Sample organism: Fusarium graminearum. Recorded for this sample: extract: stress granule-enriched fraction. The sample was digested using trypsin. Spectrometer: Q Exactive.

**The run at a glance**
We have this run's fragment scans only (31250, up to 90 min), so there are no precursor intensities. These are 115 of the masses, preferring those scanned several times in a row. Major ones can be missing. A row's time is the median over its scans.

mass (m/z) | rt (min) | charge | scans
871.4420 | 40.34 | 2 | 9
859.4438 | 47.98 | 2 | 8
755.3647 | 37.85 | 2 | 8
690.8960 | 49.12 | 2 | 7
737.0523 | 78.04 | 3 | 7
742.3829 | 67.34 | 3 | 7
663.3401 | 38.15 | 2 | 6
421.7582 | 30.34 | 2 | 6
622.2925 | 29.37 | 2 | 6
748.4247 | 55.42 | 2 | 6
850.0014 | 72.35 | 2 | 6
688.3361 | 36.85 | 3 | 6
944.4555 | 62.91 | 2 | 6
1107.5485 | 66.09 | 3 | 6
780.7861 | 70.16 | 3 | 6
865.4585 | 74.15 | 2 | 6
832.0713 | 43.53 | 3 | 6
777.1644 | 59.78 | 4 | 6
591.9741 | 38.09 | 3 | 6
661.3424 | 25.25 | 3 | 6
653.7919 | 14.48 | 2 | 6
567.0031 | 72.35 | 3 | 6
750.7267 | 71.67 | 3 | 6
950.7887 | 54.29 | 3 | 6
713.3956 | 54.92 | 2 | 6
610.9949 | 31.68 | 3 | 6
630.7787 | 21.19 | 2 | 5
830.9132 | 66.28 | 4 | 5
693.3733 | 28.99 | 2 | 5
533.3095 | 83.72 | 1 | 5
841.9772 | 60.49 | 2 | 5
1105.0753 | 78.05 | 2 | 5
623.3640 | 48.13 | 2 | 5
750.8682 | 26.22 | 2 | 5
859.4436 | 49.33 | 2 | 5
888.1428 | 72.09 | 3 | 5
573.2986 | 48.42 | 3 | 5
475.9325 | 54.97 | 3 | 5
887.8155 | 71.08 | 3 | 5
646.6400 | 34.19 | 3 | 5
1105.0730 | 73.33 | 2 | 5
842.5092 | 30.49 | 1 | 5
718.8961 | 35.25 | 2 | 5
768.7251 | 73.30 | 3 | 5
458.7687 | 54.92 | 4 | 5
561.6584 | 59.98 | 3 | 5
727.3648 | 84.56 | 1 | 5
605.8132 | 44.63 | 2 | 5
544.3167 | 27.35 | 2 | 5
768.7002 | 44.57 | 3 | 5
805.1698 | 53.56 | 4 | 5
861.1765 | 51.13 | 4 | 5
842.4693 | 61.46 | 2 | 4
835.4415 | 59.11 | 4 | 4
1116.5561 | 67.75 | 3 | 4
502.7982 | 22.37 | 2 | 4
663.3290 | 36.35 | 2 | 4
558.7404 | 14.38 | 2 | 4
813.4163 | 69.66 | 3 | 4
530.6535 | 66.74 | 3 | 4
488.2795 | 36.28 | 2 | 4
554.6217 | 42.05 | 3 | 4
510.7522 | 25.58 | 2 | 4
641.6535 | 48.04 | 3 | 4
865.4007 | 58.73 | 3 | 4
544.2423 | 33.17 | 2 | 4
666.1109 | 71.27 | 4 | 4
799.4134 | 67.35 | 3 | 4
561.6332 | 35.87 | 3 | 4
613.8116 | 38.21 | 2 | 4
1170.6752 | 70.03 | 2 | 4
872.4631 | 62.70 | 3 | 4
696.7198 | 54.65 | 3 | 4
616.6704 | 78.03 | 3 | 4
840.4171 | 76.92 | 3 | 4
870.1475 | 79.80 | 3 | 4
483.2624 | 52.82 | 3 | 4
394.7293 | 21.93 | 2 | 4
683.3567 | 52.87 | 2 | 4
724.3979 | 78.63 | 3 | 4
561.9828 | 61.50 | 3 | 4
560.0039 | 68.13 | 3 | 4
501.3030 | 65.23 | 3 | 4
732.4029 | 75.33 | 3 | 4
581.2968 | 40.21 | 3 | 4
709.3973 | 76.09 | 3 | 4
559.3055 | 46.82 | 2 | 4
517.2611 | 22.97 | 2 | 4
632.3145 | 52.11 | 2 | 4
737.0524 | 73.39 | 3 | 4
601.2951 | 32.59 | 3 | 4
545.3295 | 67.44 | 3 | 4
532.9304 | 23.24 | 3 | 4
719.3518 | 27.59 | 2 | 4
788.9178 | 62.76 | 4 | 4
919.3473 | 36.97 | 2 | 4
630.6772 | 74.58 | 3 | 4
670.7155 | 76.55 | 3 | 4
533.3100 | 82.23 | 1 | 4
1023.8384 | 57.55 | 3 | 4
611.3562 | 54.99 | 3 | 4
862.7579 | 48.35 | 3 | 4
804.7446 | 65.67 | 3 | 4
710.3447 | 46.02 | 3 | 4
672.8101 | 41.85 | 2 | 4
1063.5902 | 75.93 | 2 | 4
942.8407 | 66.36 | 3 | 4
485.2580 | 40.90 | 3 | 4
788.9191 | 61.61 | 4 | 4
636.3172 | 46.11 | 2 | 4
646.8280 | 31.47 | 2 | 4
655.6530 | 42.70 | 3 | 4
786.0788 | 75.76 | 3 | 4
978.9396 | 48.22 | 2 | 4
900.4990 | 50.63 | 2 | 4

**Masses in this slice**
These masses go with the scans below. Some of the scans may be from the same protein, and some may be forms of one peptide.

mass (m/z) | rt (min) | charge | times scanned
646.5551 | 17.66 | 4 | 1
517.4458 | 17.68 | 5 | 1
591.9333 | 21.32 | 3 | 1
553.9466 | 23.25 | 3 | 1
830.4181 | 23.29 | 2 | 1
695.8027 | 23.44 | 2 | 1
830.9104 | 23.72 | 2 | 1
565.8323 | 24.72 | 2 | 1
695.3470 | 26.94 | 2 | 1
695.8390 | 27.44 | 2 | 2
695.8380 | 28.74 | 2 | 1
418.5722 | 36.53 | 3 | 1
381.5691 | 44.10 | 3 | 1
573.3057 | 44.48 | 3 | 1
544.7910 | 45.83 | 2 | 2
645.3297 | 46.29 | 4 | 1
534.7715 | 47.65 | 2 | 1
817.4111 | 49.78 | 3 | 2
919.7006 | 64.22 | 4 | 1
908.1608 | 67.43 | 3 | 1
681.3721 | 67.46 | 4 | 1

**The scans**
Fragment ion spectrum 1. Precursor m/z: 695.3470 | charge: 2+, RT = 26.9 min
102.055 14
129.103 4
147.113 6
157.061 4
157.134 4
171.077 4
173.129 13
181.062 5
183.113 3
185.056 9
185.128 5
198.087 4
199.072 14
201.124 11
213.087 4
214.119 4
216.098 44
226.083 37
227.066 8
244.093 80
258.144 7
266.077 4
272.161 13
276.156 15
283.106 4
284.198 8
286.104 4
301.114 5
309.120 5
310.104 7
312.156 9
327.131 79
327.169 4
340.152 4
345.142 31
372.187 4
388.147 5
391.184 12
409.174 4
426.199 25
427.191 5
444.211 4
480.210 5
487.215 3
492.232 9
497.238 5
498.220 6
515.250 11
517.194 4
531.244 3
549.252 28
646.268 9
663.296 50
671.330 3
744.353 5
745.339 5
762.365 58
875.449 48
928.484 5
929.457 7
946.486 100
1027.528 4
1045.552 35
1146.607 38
Peak identities: y1 (147.113), y2 (276.156), y3 (391.184), y4 (492.232), y5 (549.252), y6 (663.296), y7 (762.365), y8 (875.449), y9 (946.486), y10 (1045.552), y11 (1146.607), b2 (244.093), b3 (345.142), b4 (444.211), b5 (515.250), y1-H2O (129.103), y2-H2O (258.144), y5-H2O (531.244), y6-NH3 (646.268), y7-H2O (744.353), y7-NH3 (745.339), y9-H2O (928.484), y9-NH3 (929.457), b2-H2O (226.083), b2-NH3 (227.066), b3-H2O (327.131), b4-H2O (426.199), b5-H2O (497.238), b5-NH3 (498.220), a2 (216.098), int(AI-CO) (157.134), int(TV-CO) (173.129), int(TV-H2O) (183.113), int(AI) (185.128), int(TV) (201.124), int(VN) (214.119), int(TVA) (272.161), int(VAI) (284.198), int(VNGT) (372.187), int(NGTD) (388.147), Imm-E (102.055)
Call: NETVAIVNGTDEK
Reliability: near certain, 99%
Not ruled out: none

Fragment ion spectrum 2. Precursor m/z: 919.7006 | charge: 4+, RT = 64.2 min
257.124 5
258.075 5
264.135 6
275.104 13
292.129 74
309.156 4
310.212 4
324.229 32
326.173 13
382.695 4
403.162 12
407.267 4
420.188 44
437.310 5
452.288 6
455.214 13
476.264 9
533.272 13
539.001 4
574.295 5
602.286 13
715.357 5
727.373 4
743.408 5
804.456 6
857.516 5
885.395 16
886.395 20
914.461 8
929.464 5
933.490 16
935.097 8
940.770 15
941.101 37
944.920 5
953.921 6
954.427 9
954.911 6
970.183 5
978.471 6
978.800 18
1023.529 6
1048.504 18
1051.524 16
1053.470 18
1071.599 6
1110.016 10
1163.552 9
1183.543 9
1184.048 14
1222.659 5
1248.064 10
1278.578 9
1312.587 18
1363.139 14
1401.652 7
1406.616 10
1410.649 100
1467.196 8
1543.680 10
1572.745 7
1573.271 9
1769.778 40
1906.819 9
Peak identities: y4 (476.264), y8 (933.490), y9 (1048.504), y10 (1163.552), y11 (1278.578), y12 (1406.616), y13 (1543.680), y15 (1769.778), y15++ (885.395), y16 (1906.819), y16++ (953.921), y18++ (1053.470), y19++ (1110.016), y20++ (1183.543), y21++ (1248.064), y22++ (1312.587), y24++ (1410.649), y24+++ (940.770), y25++ (1467.196), y25+++ (978.471), b2 (292.129), b3 (420.188), b4 (533.272), b6 (743.408), y16-H2O++ (944.920), y24-H2O++ (1401.652), b2-NH3 (275.104), b3-NH3 (403.162), b23-H2O++ (1363.139), a2 (264.135), int(QQ) (257.124), int(IPV) (310.212), int(LPL) (324.229), int(PVE) (326.173), int(LPLI) (437.310), int(QLPL) (452.288), int(PVEE) (455.214), int(PVEEF) (602.286), y24+++ isotope (941.101), y16++ isotope (954.427), y25+++ isotope (978.800), y20++ isotope (1184.048)
Call: YQQLPLIPVEEFLAQHPEHQDDDENTLMVAR
Reliability: near certain, 99%
Not ruled out: none

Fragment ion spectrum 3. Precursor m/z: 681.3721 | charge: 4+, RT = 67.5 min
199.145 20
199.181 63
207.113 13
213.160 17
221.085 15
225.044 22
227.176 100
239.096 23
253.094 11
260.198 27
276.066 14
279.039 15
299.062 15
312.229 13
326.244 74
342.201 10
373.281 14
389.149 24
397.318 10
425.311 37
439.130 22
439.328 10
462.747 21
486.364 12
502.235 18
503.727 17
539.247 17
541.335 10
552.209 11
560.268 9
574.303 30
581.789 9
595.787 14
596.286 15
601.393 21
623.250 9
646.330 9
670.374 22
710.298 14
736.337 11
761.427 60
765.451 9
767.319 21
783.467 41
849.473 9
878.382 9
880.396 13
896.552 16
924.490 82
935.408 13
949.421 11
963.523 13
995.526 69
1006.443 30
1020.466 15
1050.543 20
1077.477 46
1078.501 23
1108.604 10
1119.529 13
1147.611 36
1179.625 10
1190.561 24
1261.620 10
Peak identities: y2 (260.198), y3 (373.281), y4 (486.364), y5 (601.393), y6 (761.427), y7 (924.490), y7++ (462.747), y8 (995.526), y9 (1108.604), b2 (227.176), b3 (326.244), b4 (425.311), a2 (199.181), a4 (397.318), int(VV) (199.145), int(LV) (213.160), int(HD) (253.094), int(C[Carbamidomethyl]D) (276.066), int(LVV) (312.229), int(DLL) (342.201), int(C[Carbamidomethyl]DL) (389.149), int(YC[Carbamidomethyl]D) (439.130), int(C[Carbamidomethyl]DLL) (502.235), int(PC[Carbamidomethyl]SIHD) (710.298)
Call: LLVVIGPC[Carbamidomethyl]SIHDPAAALAYC[Carbamidomethyl]DLLLK
Reliability: near certain, 99%
Not ruled out: none

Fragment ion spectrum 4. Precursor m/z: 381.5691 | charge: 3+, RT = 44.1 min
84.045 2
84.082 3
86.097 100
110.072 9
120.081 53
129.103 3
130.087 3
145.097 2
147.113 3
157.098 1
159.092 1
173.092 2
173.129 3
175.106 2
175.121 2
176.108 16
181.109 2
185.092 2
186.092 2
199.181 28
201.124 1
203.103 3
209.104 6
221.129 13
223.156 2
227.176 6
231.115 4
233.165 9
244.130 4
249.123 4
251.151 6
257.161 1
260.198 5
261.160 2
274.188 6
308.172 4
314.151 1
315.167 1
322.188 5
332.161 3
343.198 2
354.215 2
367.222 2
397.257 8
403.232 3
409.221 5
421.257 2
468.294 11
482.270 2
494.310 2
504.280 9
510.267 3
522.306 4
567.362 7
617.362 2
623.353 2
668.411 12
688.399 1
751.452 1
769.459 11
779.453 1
Peak identities: y1 (147.113), y2 (260.198), y3 (397.257), y4 (468.294), y5 (567.362), y6 (668.411), y7 (769.459), b2 (227.176), y1-H2O (129.103), y1-NH3 (130.087), y7-H2O (751.452), a2 (199.181), int(TV-CO) (173.129), int(TT-CO) (175.106), int(AH-CO) (181.109), int(TT-H2O) (185.092), int(TV) (201.124), int(TT) (203.103), int(AH) (209.104), int(FT-CO) (221.129), int(HL-CO) (223.156), int(FT-H2O) (231.115), int(LF-CO) (233.165), int(FT) (249.123), int(HL) (251.151), int(LF) (261.160), int(VAH) (308.172), int(AHL) (322.188), int(TVAH) (409.221), int(VAHL) (421.257), Imm-K-NH3 (84.082), Imm-L/I (86.097), Imm-H (110.072), Imm-F (120.081)
Call: LLFTTVAHLK
Reliability: near certain, 99%
Not ruled out: none
Further peaks fit a co-eluting peptide: TAAVLAITEVR/3 at m/z 381.90, with b2 (173.092), y1 (175.121), b3 (244.130), y2 (274.188), b4 (343.198), y3 (403.232), y4 (504.280), y5 (617.362), y6 (688.399)

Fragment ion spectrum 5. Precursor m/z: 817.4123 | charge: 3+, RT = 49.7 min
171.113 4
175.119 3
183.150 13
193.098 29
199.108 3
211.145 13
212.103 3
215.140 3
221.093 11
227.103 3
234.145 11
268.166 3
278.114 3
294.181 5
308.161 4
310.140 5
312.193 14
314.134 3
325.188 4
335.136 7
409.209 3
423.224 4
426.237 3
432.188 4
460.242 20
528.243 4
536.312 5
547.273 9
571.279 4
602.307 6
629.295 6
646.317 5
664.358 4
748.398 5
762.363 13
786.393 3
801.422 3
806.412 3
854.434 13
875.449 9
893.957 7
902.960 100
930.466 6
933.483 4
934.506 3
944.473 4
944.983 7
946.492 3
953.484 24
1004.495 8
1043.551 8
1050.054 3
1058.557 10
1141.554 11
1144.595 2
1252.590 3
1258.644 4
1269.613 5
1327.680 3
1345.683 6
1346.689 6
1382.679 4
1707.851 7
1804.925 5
Peak identities: y2 (234.145), y4 (460.242), y5 (547.273), y7 (762.363), y8 (875.449), y9 (1004.495), y10 (1141.554), y10++ (571.279), y11 (1269.613), y12 (1382.679), y13++ (748.398), y15 (1707.851), y15++ (854.434), y16 (1804.925), y16++ (902.960), y17++ (953.484), y19++ (1058.557), b2 (221.093), b3 (335.136), b4 (432.188), b6 (646.317), y11-NH3 (1252.590), y16-H2O++ (893.957), y17-H2O++ (944.473), b5-NH3 (528.243), b6-NH3 (629.295), a2 (193.098), int(TP-CO) (171.113), int(PL-CO) (183.150), int(TP) (199.108), int(PL) (211.145), int(NP) (212.103), int(LT) (215.140), int(PE) (227.103), int(YN) (278.114), int(PLT-H2O) (294.181), int(PPD) (310.140), int(PLT) (312.193), int(SPE) (314.134), int(NPL) (325.188), int(PPDL) (423.224), int(NPLT) (426.237), int(PPDLL) (536.312), y17-H2O++ isotope (944.983)
Call: GYNPLTPPDLLQHEISQSPESK
Reliability: near certain, 99%
Not ruled out: none

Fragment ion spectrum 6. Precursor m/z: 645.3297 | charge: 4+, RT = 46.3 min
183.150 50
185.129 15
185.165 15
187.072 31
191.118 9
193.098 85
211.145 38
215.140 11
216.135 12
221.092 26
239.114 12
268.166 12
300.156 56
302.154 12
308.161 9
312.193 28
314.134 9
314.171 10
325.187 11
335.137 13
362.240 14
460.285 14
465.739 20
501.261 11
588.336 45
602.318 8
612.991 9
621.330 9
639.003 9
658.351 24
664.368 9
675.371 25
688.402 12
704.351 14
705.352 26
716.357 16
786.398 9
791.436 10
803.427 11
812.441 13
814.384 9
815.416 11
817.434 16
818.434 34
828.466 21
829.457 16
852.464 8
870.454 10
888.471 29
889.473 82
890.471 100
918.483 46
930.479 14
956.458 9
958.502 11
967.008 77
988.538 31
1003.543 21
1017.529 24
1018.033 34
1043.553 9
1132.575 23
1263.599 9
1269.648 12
Relative to scan 5, this peptide measures about 128.07 Da heavier. Recurring here: that scan's b2 and b3. Moved by the same mass, divided by the ion's charge: that scan's y8 to 1003.543 (y9 here), y9 to 1132.575 (y10 here), y10 to 1269.648 (y11 here), y13++ to 812.441 (y14++ here), y15++ to 918.483 (y16++ here).
Peak identities: y3 (362.240), y5 (588.336), y6 (675.371), y7 (803.427), y9 (1003.543), y10 (1132.575), y11 (1269.648), y14++ (812.441), y16++ (918.483), y17++ (967.008), y18++ (1017.529), b2 (221.092), b3 (335.137), y7-NH3 (786.398), y17-NH3++ (958.502), a2 (193.098), int(PL-CO) (183.150), int(PL) (211.145), int(LT) (215.140), int(SK) (216.135), int(PLT) (312.193), int(SPE) (314.134), int(NPL) (325.187), int(PLTPPD) (621.330), int(PPDLLQ) (664.368), y18++ isotope (1018.033)
Call: GYNPLTPPDLLQHEISQSPESKK
Reliability: very likely, 90%
Not ruled out: none

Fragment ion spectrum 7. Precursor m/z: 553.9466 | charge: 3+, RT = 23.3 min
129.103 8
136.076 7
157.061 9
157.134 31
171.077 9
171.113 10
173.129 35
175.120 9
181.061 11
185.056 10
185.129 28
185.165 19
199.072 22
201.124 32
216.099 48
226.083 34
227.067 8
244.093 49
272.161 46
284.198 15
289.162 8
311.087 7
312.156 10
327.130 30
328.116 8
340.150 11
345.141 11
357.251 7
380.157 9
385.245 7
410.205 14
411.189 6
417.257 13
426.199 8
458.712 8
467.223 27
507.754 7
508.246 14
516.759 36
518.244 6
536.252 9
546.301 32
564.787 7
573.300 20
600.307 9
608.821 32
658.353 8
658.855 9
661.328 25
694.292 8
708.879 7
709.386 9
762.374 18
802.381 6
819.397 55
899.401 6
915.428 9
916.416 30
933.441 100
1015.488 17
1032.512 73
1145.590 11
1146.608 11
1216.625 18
Compared with scan 1, this peptide measures about 270.14 Da heavier. Shared peaks include that scan's b2 and b3. Shifted by that mass: scan 1's y1 to 417.257 (y3 here), y2 to 546.301 (y4 here), y3 to 661.328 (y5 here), y4 to 762.374 (y6 here), y5 to 819.397 (y7 here).
Peak identities: y1 (175.120), y2 (289.162), y3 (417.257), y4 (546.301), y5 (661.328), y6 (762.374), y7 (819.397), y7++ (410.205), y8 (933.441), y8++ (467.223), y9 (1032.512), y9++ (516.759), y10 (1145.590), y10++ (573.300), y11 (1216.625), y11++ (608.821), y12++ (658.353), y13++ (708.879), b2 (244.093), b3 (345.141), y8-H2O (915.428), y8-NH3 (916.416), y8-NH3++ (458.712), y9-NH3 (1015.488), y9-H2O++ (507.754), y9-NH3++ (508.246), y10-NH3++ (564.787), y11-NH3++ (600.307), b2-H2O (226.083), b2-NH3 (227.067), b3-H2O (327.130), b3-NH3 (328.116), b4-H2O (426.199), b7-H2O (709.386), a2 (216.099), int(AI-CO) (157.134), int(VA) (171.113), int(TV-CO) (173.129), int(AI) (185.129), int(TV) (201.124), int(TVA) (272.161), int(VAI) (284.198), int(TVAI) (385.245), y12++ isotope (658.855)
Call: NETVAIVNGTDEKNR
Reliability: near certain, 99%
Not ruled out: none

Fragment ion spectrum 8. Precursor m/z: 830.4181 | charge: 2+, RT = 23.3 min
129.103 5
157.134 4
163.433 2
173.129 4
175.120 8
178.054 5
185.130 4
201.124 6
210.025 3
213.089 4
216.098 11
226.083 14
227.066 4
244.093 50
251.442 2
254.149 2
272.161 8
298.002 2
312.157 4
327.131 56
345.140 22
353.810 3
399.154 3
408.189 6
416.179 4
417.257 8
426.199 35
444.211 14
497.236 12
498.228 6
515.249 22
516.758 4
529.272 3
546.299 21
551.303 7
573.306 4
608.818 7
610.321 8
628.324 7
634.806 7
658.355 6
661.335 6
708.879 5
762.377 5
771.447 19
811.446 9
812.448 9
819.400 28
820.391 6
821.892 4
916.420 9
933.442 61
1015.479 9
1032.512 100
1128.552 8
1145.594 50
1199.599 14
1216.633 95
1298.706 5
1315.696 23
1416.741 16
The same neutral mass as scan 7, at another charge and at about the same time. The peaks in common include scan 7's y9, y9++, y10, y10++, y11, y11++, y12++ and y13++.
Peak identities: y1 (175.120), y3 (417.257), y4 (546.299), y5 (661.335), y6 (762.377), y7 (819.400), y8 (933.442), y9 (1032.512), y9++ (516.758), y10 (1145.594), y10++ (573.306), y11 (1216.633), y11++ (608.818), y12 (1315.696), y12++ (658.355), y13 (1416.741), y13++ (708.879), b2 (244.093), b3 (345.140), b4 (444.211), b5 (515.249), b6 (628.324), y4-NH3 (529.272), y8-NH3 (916.420), y9-NH3 (1015.479), y10-NH3 (1128.552), y11-NH3 (1199.599), b2-H2O (226.083), b2-NH3 (227.066), b3-H2O (327.131), b4-H2O (426.199), b5-H2O (497.236), b5-NH3 (498.228), b6-H2O (610.321), a2 (216.098), int(AI-CO) (157.134), int(TV-CO) (173.129), int(AI) (185.130), int(TV) (201.124), int(TVA-H2O) (254.149), int(TVA) (272.161)
Call: NETVAIVNGTDEKNR
Reliability: near certain, 99%
Not ruled out: none

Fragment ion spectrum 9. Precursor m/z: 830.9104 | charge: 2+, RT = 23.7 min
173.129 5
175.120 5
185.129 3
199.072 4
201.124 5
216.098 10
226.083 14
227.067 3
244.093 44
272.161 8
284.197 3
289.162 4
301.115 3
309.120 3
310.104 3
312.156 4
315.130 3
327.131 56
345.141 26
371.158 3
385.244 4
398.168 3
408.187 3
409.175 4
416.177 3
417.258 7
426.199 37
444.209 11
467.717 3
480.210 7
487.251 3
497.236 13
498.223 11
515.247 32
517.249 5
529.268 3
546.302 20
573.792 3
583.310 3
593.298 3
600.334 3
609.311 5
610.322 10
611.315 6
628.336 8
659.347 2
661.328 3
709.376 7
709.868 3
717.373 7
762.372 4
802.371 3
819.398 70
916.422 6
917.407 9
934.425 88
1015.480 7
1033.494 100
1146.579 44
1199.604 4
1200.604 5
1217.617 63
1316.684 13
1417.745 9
Against scan 8, this peptide measures about 0.98 Da heavier. The peaks in common include scan 8's b5, b6, y1, y3, y4, y5, y6 and y7. Shifted by that mass, divided by the ion's charge: scan 8's y8 to 934.425, y9 to 1033.494, y9++ to 517.249, y10 to 1146.579, y10++ to 573.792.
Peak identities: y1 (175.120), y2 (289.162), y3 (417.258), y4 (546.302), y5 (661.328), y6 (762.372), y7 (819.398), y8 (934.425), y8++ (467.717), y9 (1033.494), y9++ (517.249), y10 (1146.579), y10++ (573.792), y11 (1217.617), y11++ (609.311), y12 (1316.684), y13++ (709.376), b2 (244.093), b3 (345.141), b4 (444.209), b5 (515.247), b6 (628.336), y7-NH3 (802.371), y8-H2O (916.422), y8-NH3 (917.407), y9-H2O (1015.480), y11-H2O (1199.604), b2-H2O (226.083), b2-NH3 (227.067), b3-H2O (327.131), b4-H2O (426.199), b5-H2O (497.236), b5-NH3 (498.223), b6-H2O (610.322), a2 (216.098), a5 (487.251), a6 (600.334), int(TV-CO) (173.129), int(AI) (185.129), int(TV) (201.124), int(TVA) (272.161), int(VAI) (284.197), int(TVAI) (385.244), y11-H2O isotope (1200.604)
Call: NETVAIVN[Deamidated]GTDEKNR
Reliability: near certain, 99%
Not ruled out: none

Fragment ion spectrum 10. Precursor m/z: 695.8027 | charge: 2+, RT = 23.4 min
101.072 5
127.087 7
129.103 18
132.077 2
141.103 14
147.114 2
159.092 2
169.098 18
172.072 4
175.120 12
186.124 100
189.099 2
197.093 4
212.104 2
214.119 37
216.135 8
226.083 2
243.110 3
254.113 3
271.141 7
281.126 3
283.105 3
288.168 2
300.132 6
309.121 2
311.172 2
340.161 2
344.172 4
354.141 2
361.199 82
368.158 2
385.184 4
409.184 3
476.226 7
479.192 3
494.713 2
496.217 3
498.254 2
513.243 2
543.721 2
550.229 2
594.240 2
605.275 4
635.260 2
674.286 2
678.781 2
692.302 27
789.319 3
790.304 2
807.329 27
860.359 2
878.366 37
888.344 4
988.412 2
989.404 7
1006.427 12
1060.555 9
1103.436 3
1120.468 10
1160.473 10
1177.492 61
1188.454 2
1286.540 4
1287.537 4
Peak identities: y1 (175.120), y2 (361.199), y3 (476.226), y4 (605.275), y5 (692.302), y6 (807.329), y7 (878.366), y8 (1006.427), y9 (1120.468), y10 (1177.492), b2 (214.119), b3 (271.141), b4 (385.184), b5 (513.243), y2-NH3 (344.172), y5-H2O (674.286), y6-H2O (789.319), y6-NH3 (790.304), y7-H2O (860.359), y8-H2O (988.412), y8-NH3 (989.404), y8-H2O++ (494.713), y9-NH3 (1103.436), y10-NH3 (1160.473), b2-NH3 (197.093), b3-NH3 (254.113), b4-NH3 (368.158), b5-NH3 (496.217), a2 (186.124), int(GN) (172.072), int(NQ) (243.110), int(GNQ) (300.132), Imm-Q (101.072), Imm-W (159.092)
Call: NVGNQADSEDWR
Reliability: near certain, 99%
Not ruled out: none

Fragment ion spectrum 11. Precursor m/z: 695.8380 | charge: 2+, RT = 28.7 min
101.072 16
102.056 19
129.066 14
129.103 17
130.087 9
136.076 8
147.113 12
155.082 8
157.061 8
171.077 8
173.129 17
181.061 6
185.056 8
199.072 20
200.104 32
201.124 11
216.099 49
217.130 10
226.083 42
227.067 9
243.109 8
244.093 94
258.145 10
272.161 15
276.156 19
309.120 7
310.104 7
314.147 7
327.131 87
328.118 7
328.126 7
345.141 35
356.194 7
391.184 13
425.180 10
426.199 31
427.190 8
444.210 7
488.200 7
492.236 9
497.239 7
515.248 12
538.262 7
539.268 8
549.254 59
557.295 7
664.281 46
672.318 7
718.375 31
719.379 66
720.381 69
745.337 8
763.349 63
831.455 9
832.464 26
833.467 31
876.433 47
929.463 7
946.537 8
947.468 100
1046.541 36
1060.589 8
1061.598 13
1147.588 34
Compared with scan 1, the neutral mass is about 0.98 Da heavier. Shared peaks include that scan's b3, b4, b5, y1, y2, y3, y4 and y5. Moved by the same mass: scan 1's y6 to 664.281, y7 to 763.349, y8 to 876.433, y9 to 947.468, y10 to 1046.541.
Peak identities: y1 (147.113), y2 (276.156), y3 (391.184), y4 (492.236), y5 (549.254), y6 (664.281), y7 (763.349), y8 (876.433), y9 (947.468), y10 (1046.541), y11 (1147.588), b2 (244.093), b3 (345.141), b4 (444.210), b5 (515.248), y1-H2O (129.103), y1-NH3 (130.087), y2-H2O (258.145), y7-H2O (745.337), y9-H2O (929.463), b2-H2O (226.083), b2-NH3 (227.067), b3-H2O (327.131), b3-NH3 (328.118), b4-H2O (426.199), b5-H2O (497.239), a2 (216.099), int(TV-CO) (173.129), int(TV) (201.124), int(TVA) (272.161), Imm-E (102.056)
Call: NETVAIVN[Deamidated]GTDEK
Reliability: near certain, 99%
Not ruled out: none

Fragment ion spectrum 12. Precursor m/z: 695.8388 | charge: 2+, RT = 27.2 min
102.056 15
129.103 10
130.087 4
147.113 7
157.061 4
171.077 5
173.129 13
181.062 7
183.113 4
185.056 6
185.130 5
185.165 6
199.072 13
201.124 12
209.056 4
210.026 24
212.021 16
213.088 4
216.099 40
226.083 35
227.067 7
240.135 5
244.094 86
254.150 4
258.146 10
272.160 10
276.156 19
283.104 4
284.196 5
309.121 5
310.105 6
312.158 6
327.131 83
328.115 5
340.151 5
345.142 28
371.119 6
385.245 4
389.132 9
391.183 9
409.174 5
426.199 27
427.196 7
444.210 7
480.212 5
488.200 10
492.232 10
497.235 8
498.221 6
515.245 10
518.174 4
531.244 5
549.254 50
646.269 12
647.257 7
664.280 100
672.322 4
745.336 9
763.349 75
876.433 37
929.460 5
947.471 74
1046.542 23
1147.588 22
The same precursor as scan 11, but 2 min earlier. Recurring here: scan 11's y4, y5, y6, y7, y8, y9, y10 and y11.
Peak identities: y1 (147.113), y2 (276.156), y3 (391.183), y4 (492.232), y5 (549.254), y6 (664.280), y7 (763.349), y8 (876.433), y9 (947.471), y10 (1046.542), y11 (1147.588), b2 (244.094), b3 (345.142), b4 (444.210), b5 (515.245), y1-H2O (129.103), y1-NH3 (130.087), y2-H2O (258.146), y5-H2O (531.244), y6-H2O (646.269), y6-NH3 (647.257), y7-H2O (745.336), y9-H2O (929.460), b2-H2O (226.083), b2-NH3 (227.067), b3-H2O (327.131), b3-NH3 (328.115), b4-H2O (426.199), b5-H2O (497.235), b5-NH3 (498.221), a2 (216.099), int(TV-CO) (173.129), int(TV-H2O) (183.113), int(AI) (185.130), int(TV) (201.124), int(TVA-H2O) (254.150), int(TVA) (272.160), int(VAI) (284.196), int(TVAI) (385.245), int(N[Deamidated]GTD) (389.132), Imm-E (102.056)
Call: NETVAIVN[Deamidated]GTDEK
Reliability: near certain, 99%
Not ruled out: none

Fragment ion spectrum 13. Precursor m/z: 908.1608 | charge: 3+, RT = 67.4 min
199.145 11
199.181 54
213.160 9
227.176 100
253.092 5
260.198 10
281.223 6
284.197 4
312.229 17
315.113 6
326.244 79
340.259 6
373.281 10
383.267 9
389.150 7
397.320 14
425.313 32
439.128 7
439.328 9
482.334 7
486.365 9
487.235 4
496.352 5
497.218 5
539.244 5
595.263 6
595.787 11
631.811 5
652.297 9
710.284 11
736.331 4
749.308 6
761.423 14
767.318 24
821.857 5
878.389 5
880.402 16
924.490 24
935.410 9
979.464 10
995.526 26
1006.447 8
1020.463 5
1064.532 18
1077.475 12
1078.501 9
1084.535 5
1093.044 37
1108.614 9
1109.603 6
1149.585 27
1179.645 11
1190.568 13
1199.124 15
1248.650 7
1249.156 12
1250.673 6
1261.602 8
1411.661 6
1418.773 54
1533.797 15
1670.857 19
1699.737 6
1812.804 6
The same neutral mass as scan 3, at another charge and at about the same time. Recurring here: scan 3's b4, y2, y3, y4, y6, y7, y8 and y9.
Peak identities: y2 (260.198), y3 (373.281), y4 (486.365), y6 (761.423), y7 (924.490), y8 (995.526), y9 (1108.614), y10 (1179.645), y11 (1250.673), y13 (1418.773), y14 (1533.797), y15 (1670.857), y19++ (1064.532), y20++ (1093.044), y21++ (1149.585), y22++ (1199.124), y23++ (1248.650), b2 (227.176), b3 (326.244), b4 (425.313), y20-NH3++ (1084.535), a2 (199.181), a4 (397.320), int(VV) (199.145), int(LV) (213.160), int(HD) (253.092), int(LVV) (312.229), int(GPC[Carbamidomethyl]) (315.113), int(LLL) (340.259), int(C[Carbamidomethyl]DL) (389.150), int(YC[Carbamidomethyl]D) (439.128), int(PC[Carbamidomethyl]SIH) (595.263), y23++ isotope (1249.156)
Call: LLVVIGPC[Carbamidomethyl]SIHDPAAALAYC[Carbamidomethyl]DLLLK
Reliability: near certain, 99%
Not ruled out: none

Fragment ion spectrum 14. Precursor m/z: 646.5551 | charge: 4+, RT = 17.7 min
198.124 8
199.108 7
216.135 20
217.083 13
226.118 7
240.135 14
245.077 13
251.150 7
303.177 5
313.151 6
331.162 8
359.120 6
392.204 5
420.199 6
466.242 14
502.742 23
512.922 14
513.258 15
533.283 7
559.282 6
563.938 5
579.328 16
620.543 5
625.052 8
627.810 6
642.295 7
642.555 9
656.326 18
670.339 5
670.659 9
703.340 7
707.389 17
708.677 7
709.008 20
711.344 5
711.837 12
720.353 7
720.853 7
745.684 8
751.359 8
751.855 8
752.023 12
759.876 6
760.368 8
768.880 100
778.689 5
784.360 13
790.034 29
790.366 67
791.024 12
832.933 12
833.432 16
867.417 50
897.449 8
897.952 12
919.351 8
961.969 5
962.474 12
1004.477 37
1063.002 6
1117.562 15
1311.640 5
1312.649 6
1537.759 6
Peak identities: y2 (303.177), y3 (466.242), y4 (579.328), y5 (707.389), y6 (867.417), y7 (1004.477), y7++ (502.742), y8 (1117.562), y8++ (559.282), y9++ (627.810), y10 (1311.640), y10++ (656.326), y11++ (720.353), y12++ (768.880), y12+++ (512.922), y13++ (832.933), y14++ (897.449), y15++ (961.969), y16+++ (670.659), y17+++ (708.677), y19+++ (790.034), b2 (216.135), b3 (331.162), b14++ (790.366), y11-NH3++ (711.837), y12-NH3++ (760.368), b2-H2O (198.124), b2-NH3 (199.108), b3-H2O (313.151), precursor-NH3++++ (642.295), int(SE) (217.083), int(PQ) (226.118), int(DE) (245.077), int(HL) (251.150), int(DEN) (359.120), int(PQGH) (420.199), int(PQGHL) (533.283), int(PQGHLH) (670.339), y12+++ isotope (513.258), y11++ isotope (720.853), y13++ isotope (833.432), y14++ isotope (897.952), y15++ isotope (962.474), y10 isotope (1312.649)
Call: SKDENSEEKPQGHLHC[Carbamidomethyl]QLYQR
Reliability: near certain, 99%
Not ruled out: none

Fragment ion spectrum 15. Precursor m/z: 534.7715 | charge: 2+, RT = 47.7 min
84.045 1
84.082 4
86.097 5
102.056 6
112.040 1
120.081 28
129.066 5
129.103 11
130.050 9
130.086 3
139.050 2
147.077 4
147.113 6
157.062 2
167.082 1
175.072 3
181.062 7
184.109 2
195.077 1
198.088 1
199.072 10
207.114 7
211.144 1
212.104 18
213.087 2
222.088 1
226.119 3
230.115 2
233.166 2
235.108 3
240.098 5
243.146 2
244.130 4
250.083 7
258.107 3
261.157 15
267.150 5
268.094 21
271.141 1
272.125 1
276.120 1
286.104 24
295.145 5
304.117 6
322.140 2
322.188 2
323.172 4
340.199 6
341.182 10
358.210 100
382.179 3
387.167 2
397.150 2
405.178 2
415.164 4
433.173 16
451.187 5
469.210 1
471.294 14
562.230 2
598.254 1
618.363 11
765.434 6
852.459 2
Peak identities: y1 (147.113), y2 (261.157), y3 (358.210), y4 (471.294), y5 (618.363), y6 (765.434), y7 (852.459), b1 (130.050), b3 (304.117), b4 (451.187), b5 (598.254), y1-H2O (129.103), y1-NH3 (130.086), y2-H2O (243.146), y2-NH3 (244.130), y3-H2O (340.199), y3-NH3 (341.182), b2-H2O (199.072), b3-H2O (286.104), b4-H2O (433.173), a1 (102.056), a3 (276.120), int(SS-CO) (147.077), int(SS-H2O) (157.062), int(SS) (175.072), int(PN-CO) (184.109), int(SF-CO) (207.114), int(IP) (211.144), int(PN) (212.104), int(SF) (235.108), int(FF-CO) (267.150), int(FF) (295.145), int(SSF) (322.140), int(SFF) (382.179), int(SSFF) (469.210), Imm-K-NH3 (84.082), Imm-L/I (86.097), Imm-F (120.081)
Call: [Acetyl]-SSSFFIPNK
Reliability: near certain, 99%
Not ruled out: none

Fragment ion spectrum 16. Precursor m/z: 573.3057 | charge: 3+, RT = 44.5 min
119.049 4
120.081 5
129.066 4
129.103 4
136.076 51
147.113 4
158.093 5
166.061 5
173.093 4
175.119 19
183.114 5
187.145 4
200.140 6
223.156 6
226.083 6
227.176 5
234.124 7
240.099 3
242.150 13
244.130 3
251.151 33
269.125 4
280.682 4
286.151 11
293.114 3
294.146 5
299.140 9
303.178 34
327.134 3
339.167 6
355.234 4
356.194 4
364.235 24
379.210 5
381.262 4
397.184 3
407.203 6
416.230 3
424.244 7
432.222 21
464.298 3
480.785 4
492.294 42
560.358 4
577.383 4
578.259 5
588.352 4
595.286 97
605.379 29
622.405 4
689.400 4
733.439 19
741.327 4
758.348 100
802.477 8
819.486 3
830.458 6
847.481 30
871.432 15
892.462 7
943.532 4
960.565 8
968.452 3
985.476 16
Peak identities: y1 (175.119), y2 (303.178), y3 (432.222), y4 (595.286), y5 (758.348), y6 (871.432), y7 (985.476), b2 (251.151), b3 (364.235), b4 (492.294), b5 (605.379), b6 (733.439), b7 (847.481), b7++ (424.244), b8 (960.565), b8++ (480.785), y1-NH3 (158.093), y2-NH3 (286.151), y4-NH3 (578.259), y5-NH3 (741.327), y7-NH3 (968.452), b5-NH3 (588.352), b7-NH3 (830.458), b8-NH3 (943.532), a2 (223.156), a4 (464.298), a5 (577.383), a7 (819.486), int(LQ) (242.150), int(YE) (293.114), int(YY-CO) (299.140), int(YY) (327.134), int(LQL) (355.234), int(LQN) (356.194), int(HLQ) (379.210), Imm-Y (136.076)
Call: LHLQLQNLYYEQR
Reliability: near certain, 99%
Not ruled out: none

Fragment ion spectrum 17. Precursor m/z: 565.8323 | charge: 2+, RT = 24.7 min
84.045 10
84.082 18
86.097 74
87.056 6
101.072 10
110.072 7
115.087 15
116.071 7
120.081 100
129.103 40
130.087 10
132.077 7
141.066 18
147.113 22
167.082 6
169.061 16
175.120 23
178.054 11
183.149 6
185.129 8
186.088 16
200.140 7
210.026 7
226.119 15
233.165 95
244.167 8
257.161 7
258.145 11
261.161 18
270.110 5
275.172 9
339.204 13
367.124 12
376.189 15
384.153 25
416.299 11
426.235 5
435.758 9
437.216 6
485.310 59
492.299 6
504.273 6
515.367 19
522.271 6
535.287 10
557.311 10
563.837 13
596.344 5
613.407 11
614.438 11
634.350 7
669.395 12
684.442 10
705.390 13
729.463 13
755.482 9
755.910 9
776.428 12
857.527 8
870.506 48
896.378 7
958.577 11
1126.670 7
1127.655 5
Peak identities: y1 (147.113), y2 (275.172), y4 (485.310), y5 (613.407), y6 (684.442), y7 (755.482), y8 (870.506), y8++ (435.758), y9++ (492.299), b2 (261.161), b3 (376.189), y1-H2O (129.103), y1-NH3 (130.087), y2-H2O (257.161), y2-NH3 (258.145), a2 (233.165), int(AK) (200.140), int(PIQ) (339.204), Imm-Q-NH3 (84.045), Imm-K-NH3 (84.082), Imm-L/I (86.097), Imm-Q (101.072), Imm-F (120.081)
Call: FIDAAKPIQK
Reliability: near certain, 99%
Not ruled out: none

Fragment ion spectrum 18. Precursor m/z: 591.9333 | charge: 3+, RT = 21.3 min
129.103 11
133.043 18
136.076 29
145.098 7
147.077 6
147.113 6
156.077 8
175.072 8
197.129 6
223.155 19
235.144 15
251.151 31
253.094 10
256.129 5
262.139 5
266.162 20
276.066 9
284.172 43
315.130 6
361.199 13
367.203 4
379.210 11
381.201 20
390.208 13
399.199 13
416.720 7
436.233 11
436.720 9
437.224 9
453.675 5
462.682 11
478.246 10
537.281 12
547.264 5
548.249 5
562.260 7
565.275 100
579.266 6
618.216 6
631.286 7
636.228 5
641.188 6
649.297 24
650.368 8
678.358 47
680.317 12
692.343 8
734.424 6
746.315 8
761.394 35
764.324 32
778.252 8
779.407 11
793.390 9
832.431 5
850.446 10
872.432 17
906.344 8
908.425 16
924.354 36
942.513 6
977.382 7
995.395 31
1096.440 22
Peak identities: y1 (147.113), y2 (284.172), y3 (399.199), y4 (562.260), y5 (649.297), y6 (764.324), y7 (924.354), y7++ (462.682), y8 (995.395), y9 (1096.440), b2 (251.151), b3 (379.210), b4 (436.233), b5 (565.275), b6 (678.358), b7 (779.407), b7++ (390.208), b8 (850.446), y1-H2O (129.103), y2-H2O (266.162), y5-H2O (631.286), y6-H2O (746.315), y7-H2O (906.344), y7-H2O++ (453.675), y8-H2O (977.382), b3-H2O (361.199), b5-H2O (547.264), b5-NH3 (548.249), b7-H2O (761.394), b7-H2O++ (381.201), b8-H2O (832.431), b8-H2O++ (416.720), a2 (223.155), a5 (537.281), a6 (650.368), int(DH) (253.094), int(C[Carbamidomethyl]D) (276.066), int(QGE) (315.130), Imm-C(cam) (133.043), Imm-Y (136.076)
Call: HLQGEITAC[Carbamidomethyl]DSYDHK
Reliability: near certain, 99%
Not ruled out: none

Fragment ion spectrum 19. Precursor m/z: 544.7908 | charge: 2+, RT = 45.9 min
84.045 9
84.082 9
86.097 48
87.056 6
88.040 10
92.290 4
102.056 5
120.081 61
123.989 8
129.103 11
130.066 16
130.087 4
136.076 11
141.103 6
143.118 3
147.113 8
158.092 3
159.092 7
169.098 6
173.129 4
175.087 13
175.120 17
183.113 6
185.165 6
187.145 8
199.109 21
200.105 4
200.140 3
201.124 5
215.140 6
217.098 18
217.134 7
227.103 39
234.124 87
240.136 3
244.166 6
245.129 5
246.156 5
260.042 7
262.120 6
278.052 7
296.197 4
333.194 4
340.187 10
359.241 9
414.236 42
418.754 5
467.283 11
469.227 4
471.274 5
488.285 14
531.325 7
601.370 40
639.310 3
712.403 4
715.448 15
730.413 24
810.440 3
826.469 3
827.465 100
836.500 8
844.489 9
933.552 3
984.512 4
Peak identities: y1 (175.120), y2 (246.156), y3 (359.241), y4 (488.285), y5 (601.370), y6 (730.413), y7 (827.465), y7++ (414.236), b2 (262.120), y1-NH3 (158.092), y6-H2O (712.403), y7-NH3 (810.440), a1 (87.056), a2 (234.124), int(PE-CO) (199.109), int(FP-CO) (217.134), int(PE) (227.103), int(FP) (245.129), int(PEL) (340.187), Imm-E-H2O (84.045), Imm-L/I (86.097), Imm-E (102.056), Imm-F (120.081)
Call: NFPELEIAR
Reliability: near certain, 99%
Not ruled out: none

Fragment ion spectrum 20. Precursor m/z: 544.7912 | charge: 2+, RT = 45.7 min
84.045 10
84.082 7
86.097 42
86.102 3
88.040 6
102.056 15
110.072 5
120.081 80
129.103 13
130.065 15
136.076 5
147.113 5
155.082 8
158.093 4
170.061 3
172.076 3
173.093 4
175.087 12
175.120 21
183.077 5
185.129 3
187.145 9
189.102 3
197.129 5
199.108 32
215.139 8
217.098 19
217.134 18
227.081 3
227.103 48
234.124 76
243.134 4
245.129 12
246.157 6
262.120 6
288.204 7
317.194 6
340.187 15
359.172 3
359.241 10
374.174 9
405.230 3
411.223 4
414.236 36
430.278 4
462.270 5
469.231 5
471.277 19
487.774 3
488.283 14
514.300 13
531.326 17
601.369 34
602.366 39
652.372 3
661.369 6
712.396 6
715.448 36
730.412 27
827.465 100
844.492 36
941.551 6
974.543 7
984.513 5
Same precursor as scan 19 and at about the same time. Recurring here: that scan's y1, y2, y3, y4, y5, y6, y7 and y7++.
Peak identities: y1 (175.120), y2 (246.157), y3 (359.241), y4 (488.283), y5 (601.369), y6 (730.412), y7 (827.465), y7++ (414.236), y8 (974.543), y8++ (487.774), b2 (262.120), b3 (359.172), y1-NH3 (158.093), y6-H2O (712.396), y7-H2O++ (405.230), a2 (234.124), int(IA) (185.129), int(PE-CO) (199.108), int(EL-CO) (215.139), int(FP-CO) (217.134), int(PE) (227.103), int(EL) (243.134), int(FP) (245.129), int(PEL) (340.187), int(FPE) (374.174), int(PELE) (469.231), Imm-E-H2O (84.045), Imm-L/I (86.097), Imm-E (102.056), Imm-F (120.081)
Call: NFPELEIAR
Reliability: near certain, 99%
Not ruled out: none

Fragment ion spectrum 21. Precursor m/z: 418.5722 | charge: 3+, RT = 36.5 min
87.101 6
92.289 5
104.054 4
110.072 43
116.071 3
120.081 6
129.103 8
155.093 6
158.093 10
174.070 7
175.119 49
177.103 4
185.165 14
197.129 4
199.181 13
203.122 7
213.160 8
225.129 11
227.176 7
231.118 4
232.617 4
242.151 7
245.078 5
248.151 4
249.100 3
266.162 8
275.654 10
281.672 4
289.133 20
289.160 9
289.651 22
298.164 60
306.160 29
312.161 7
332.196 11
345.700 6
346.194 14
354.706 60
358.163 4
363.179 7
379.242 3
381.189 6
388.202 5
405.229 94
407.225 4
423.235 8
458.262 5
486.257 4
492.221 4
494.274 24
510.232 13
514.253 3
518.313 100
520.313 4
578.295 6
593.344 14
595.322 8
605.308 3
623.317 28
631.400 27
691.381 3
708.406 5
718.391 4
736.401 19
Peak identities: y1 (175.119), y2 (306.160), y3 (405.229), y4 (518.313), y5 (631.400), b2 (266.162), b3 (381.189), b4 (510.232), b5 (623.317), b5++ (312.161), b6 (736.401), y1-NH3 (158.093), y2-NH3 (289.133), y3-NH3 (388.202), b2-H2O (248.151), b3-H2O (363.179), b4-H2O (492.221), b5-H2O (605.308), b6-H2O (718.391), a5 (595.322), a6 (708.406), int(IV-CO) (185.165), int(LL-CO) (199.181), int(VM-CO) (203.122), int(IV) (213.160), int(LL) (227.176), int(VM) (231.118), int(DE) (245.078), int(DEL) (358.163), int(KDEL) (486.257), Imm-M (104.054), Imm-H (110.072)
Call: HKDELLIVMR
Reliability: near certain, 99%
Not ruled out: none

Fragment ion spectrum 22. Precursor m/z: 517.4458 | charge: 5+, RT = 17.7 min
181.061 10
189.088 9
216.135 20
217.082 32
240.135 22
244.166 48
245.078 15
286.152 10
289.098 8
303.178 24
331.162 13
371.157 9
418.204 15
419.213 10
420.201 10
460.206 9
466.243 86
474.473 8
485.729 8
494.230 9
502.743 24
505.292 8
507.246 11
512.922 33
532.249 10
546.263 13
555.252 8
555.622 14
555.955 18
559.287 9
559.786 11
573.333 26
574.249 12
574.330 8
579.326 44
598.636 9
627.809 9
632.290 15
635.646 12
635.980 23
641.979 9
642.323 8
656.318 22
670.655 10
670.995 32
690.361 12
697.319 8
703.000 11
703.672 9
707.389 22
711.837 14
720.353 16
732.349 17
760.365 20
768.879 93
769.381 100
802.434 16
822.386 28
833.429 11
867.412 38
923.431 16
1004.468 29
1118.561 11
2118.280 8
The same neutral mass as scan 14, at another charge and at about the same time. Recurring here: that scan's y7++, y8++, y9++, y10++, y11++, y12++, y12+++ and y16+++.
Peak identities: y2 (303.178), y3 (466.243), y4 (579.326), y5 (707.389), y6 (867.412), y7 (1004.468), y7++ (502.743), y8++ (559.287), y9++ (627.809), y10++ (656.318), y11++ (720.353), y12++ (768.879), y12+++ (512.922), y13+++ (555.622), y14+++ (598.636), y16+++ (670.655), b2 (216.135), b3 (331.162), b4 (460.206), b5 (574.249), y2-NH3 (286.152), y5-NH3 (690.361), y7-NH3++ (494.230), y11-NH3++ (711.837), y12-NH3++ (760.365), int(SE-CO) (189.088), int(SE) (217.082), int(DE) (245.078), int(C[Carbamidomethyl]Q) (289.098), int(PQGH) (420.201), y13+++ isotope (555.955), y8++ isotope (559.786), y12++ isotope (769.381)
Call: SKDENSEEKPQGHLHC[Carbamidomethyl]QLYQR
Reliability: near certain, 99%
Not ruled out: none

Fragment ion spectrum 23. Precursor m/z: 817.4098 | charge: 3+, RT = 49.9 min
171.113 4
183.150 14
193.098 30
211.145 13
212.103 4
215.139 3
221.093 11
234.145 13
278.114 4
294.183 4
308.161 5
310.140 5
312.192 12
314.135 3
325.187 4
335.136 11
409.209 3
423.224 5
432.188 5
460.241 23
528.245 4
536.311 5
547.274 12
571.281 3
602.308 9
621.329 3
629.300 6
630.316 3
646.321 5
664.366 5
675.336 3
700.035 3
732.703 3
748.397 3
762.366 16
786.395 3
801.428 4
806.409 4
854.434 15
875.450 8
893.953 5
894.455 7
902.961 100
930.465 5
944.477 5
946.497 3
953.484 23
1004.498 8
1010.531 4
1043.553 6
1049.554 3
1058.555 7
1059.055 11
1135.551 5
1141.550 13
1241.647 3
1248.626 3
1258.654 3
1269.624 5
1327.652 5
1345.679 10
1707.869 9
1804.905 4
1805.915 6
The same precursor as scan 5 and at about the same time. The peaks in common include that scan's y10++, y13++, y15, y15++, y16, y16++, y17++ and y19++.
Peak identities: y2 (234.145), y4 (460.241), y5 (547.274), y6 (675.336), y7 (762.366), y8 (875.450), y9 (1004.498), y10 (1141.550), y10++ (571.281), y13++ (748.397), y15 (1707.869), y15++ (854.434), y16 (1804.905), y16++ (902.961), y17++ (953.484), y19++ (1058.555), b2 (221.093), b3 (335.136), b4 (432.188), b6 (646.321), y16-H2O++ (893.953), y16-NH3++ (894.455), y17-H2O++ (944.477), y19-H2O++ (1049.554), b5-NH3 (528.245), b6-NH3 (629.300), a2 (193.098), int(PL-CO) (183.150), int(PL) (211.145), int(NP) (212.103), int(LT) (215.139), int(YN) (278.114), int(PLT-H2O) (294.183), int(PPD) (310.140), int(PLT) (312.192), int(SPE) (314.135), int(NPL) (325.187), int(PPDL) (423.224), int(PPDLL) (536.311), int(PLTPPD) (621.329), int(PPDLLQ) (664.366), y19++ isotope (1059.055), y16 isotope (1805.915)
Call: GYNPLTPPDLLQHEISQSPESK
Reliability: near certain, 99%
Not ruled out: none

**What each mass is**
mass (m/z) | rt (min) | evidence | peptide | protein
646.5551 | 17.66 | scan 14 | SKDENSEEKPQGHLHC[Carbamidomethyl]QLYQR | Thymidylate synthase (A0A4E9DYF5)
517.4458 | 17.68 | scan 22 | SKDENSEEKPQGHLHC[Carbamidomethyl]QLYQR | Thymidylate synthase (A0A4E9DYF5)
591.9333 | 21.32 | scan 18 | HLQGEITAC[Carbamidomethyl]DSYDHK | Thymidylate synthase (A0A4E9DYF5)
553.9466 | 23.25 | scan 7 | NETVAIVNGTDEKNR | Phospho-2-dehydro-3-deoxyheptonate aldolase (A0A2H3FI92)
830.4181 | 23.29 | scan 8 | NETVAIVNGTDEKNR | Phospho-2-dehydro-3-deoxyheptonate aldolase (A0A2H3FI92)
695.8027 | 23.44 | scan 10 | NVGNQADSEDWR | Phospho-2-dehydro-3-deoxyheptonate aldolase (A0A2H3FI92)
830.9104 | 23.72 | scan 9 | NETVAIVN[Deamidated]GTDEKNR | Phospho-2-dehydro-3-deoxyheptonate aldolase (A0A2H3FI92)
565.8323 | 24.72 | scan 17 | FIDAAKPIQK | Thymidylate synthase (A0A4E9DYF5)
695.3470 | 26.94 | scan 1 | NETVAIVNGTDEK | Phospho-2-dehydro-3-deoxyheptonate aldolase (A0A2H3FI92)
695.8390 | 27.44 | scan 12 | NETVAIVN[Deamidated]GTDEK | Phospho-2-dehydro-3-deoxyheptonate aldolase (A0A2H3FI92)
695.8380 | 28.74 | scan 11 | NETVAIVN[Deamidated]GTDEK | Phospho-2-dehydro-3-deoxyheptonate aldolase (A0A2H3FI92)
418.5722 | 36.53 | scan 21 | HKDELLIVMR | Phospho-2-dehydro-3-deoxyheptonate aldolase (A0A2H3FI92)
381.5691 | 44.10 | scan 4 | LLFTTVAHLK | Thymidylate synthase (A0A4E9DYF5)
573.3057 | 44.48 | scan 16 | LHLQLQNLYYEQR | Thymidylate synthase (A0A4E9DYF5)
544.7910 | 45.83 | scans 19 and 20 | NFPELEIAR | Thymidylate synthase (A0A4E9DYF5)
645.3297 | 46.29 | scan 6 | GYNPLTPPDLLQHEISQSPESKK | Phospho-2-dehydro-3-deoxyheptonate aldolase (A0A2H3FI92)
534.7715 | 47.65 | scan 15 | [Acetyl]-SSSFFIPNK | Phospho-2-dehydro-3-deoxyheptonate aldolase (A0A2H3FI92)
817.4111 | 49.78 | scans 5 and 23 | GYNPLTPPDLLQHEISQSPESK | Phospho-2-dehydro-3-deoxyheptonate aldolase (A0A2H3FI92)
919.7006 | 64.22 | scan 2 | YQQLPLIPVEEFLAQHPEHQDDDENTLMVAR | Thymidylate synthase (A0A4E9DYF5)
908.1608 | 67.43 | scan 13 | LLVVIGPC[Carbamidomethyl]SIHDPAAALAYC[Carbamidomethyl]DLLLK | Phospho-2-dehydro-3-deoxyheptonate aldolase (A0A2H3FI92)
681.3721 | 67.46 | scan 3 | LLVVIGPC[Carbamidomethyl]SIHDPAAALAYC[Carbamidomethyl]DLLLK | Phospho-2-dehydro-3-deoxyheptonate aldolase (A0A2H3FI92)

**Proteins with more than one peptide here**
- Scans 1, 3, 5, 6, 7, 8, 9, 10, 11, 12, 13, 15, 21 and 23: 8 peptides of Phospho-2-dehydro-3-deoxyheptonate aldolase (FUG_LOCUS145574, A0A2H3FI92, Gibberella zeae). These scans cover residues 2-22, 25-47, 54-93 and 98-107 of its 375 residues.
- Scans 2, 4, 14, 16, 17, 18, 19, 20 and 22: 7 peptides of Thymidylate synthase (FUG_LOCUS257824, A0A4E9DYF5, Gibberella zeae). These scans cover residues 206-226, 286-294, 397-406, 433-491 and 537-546 of its 552 residues.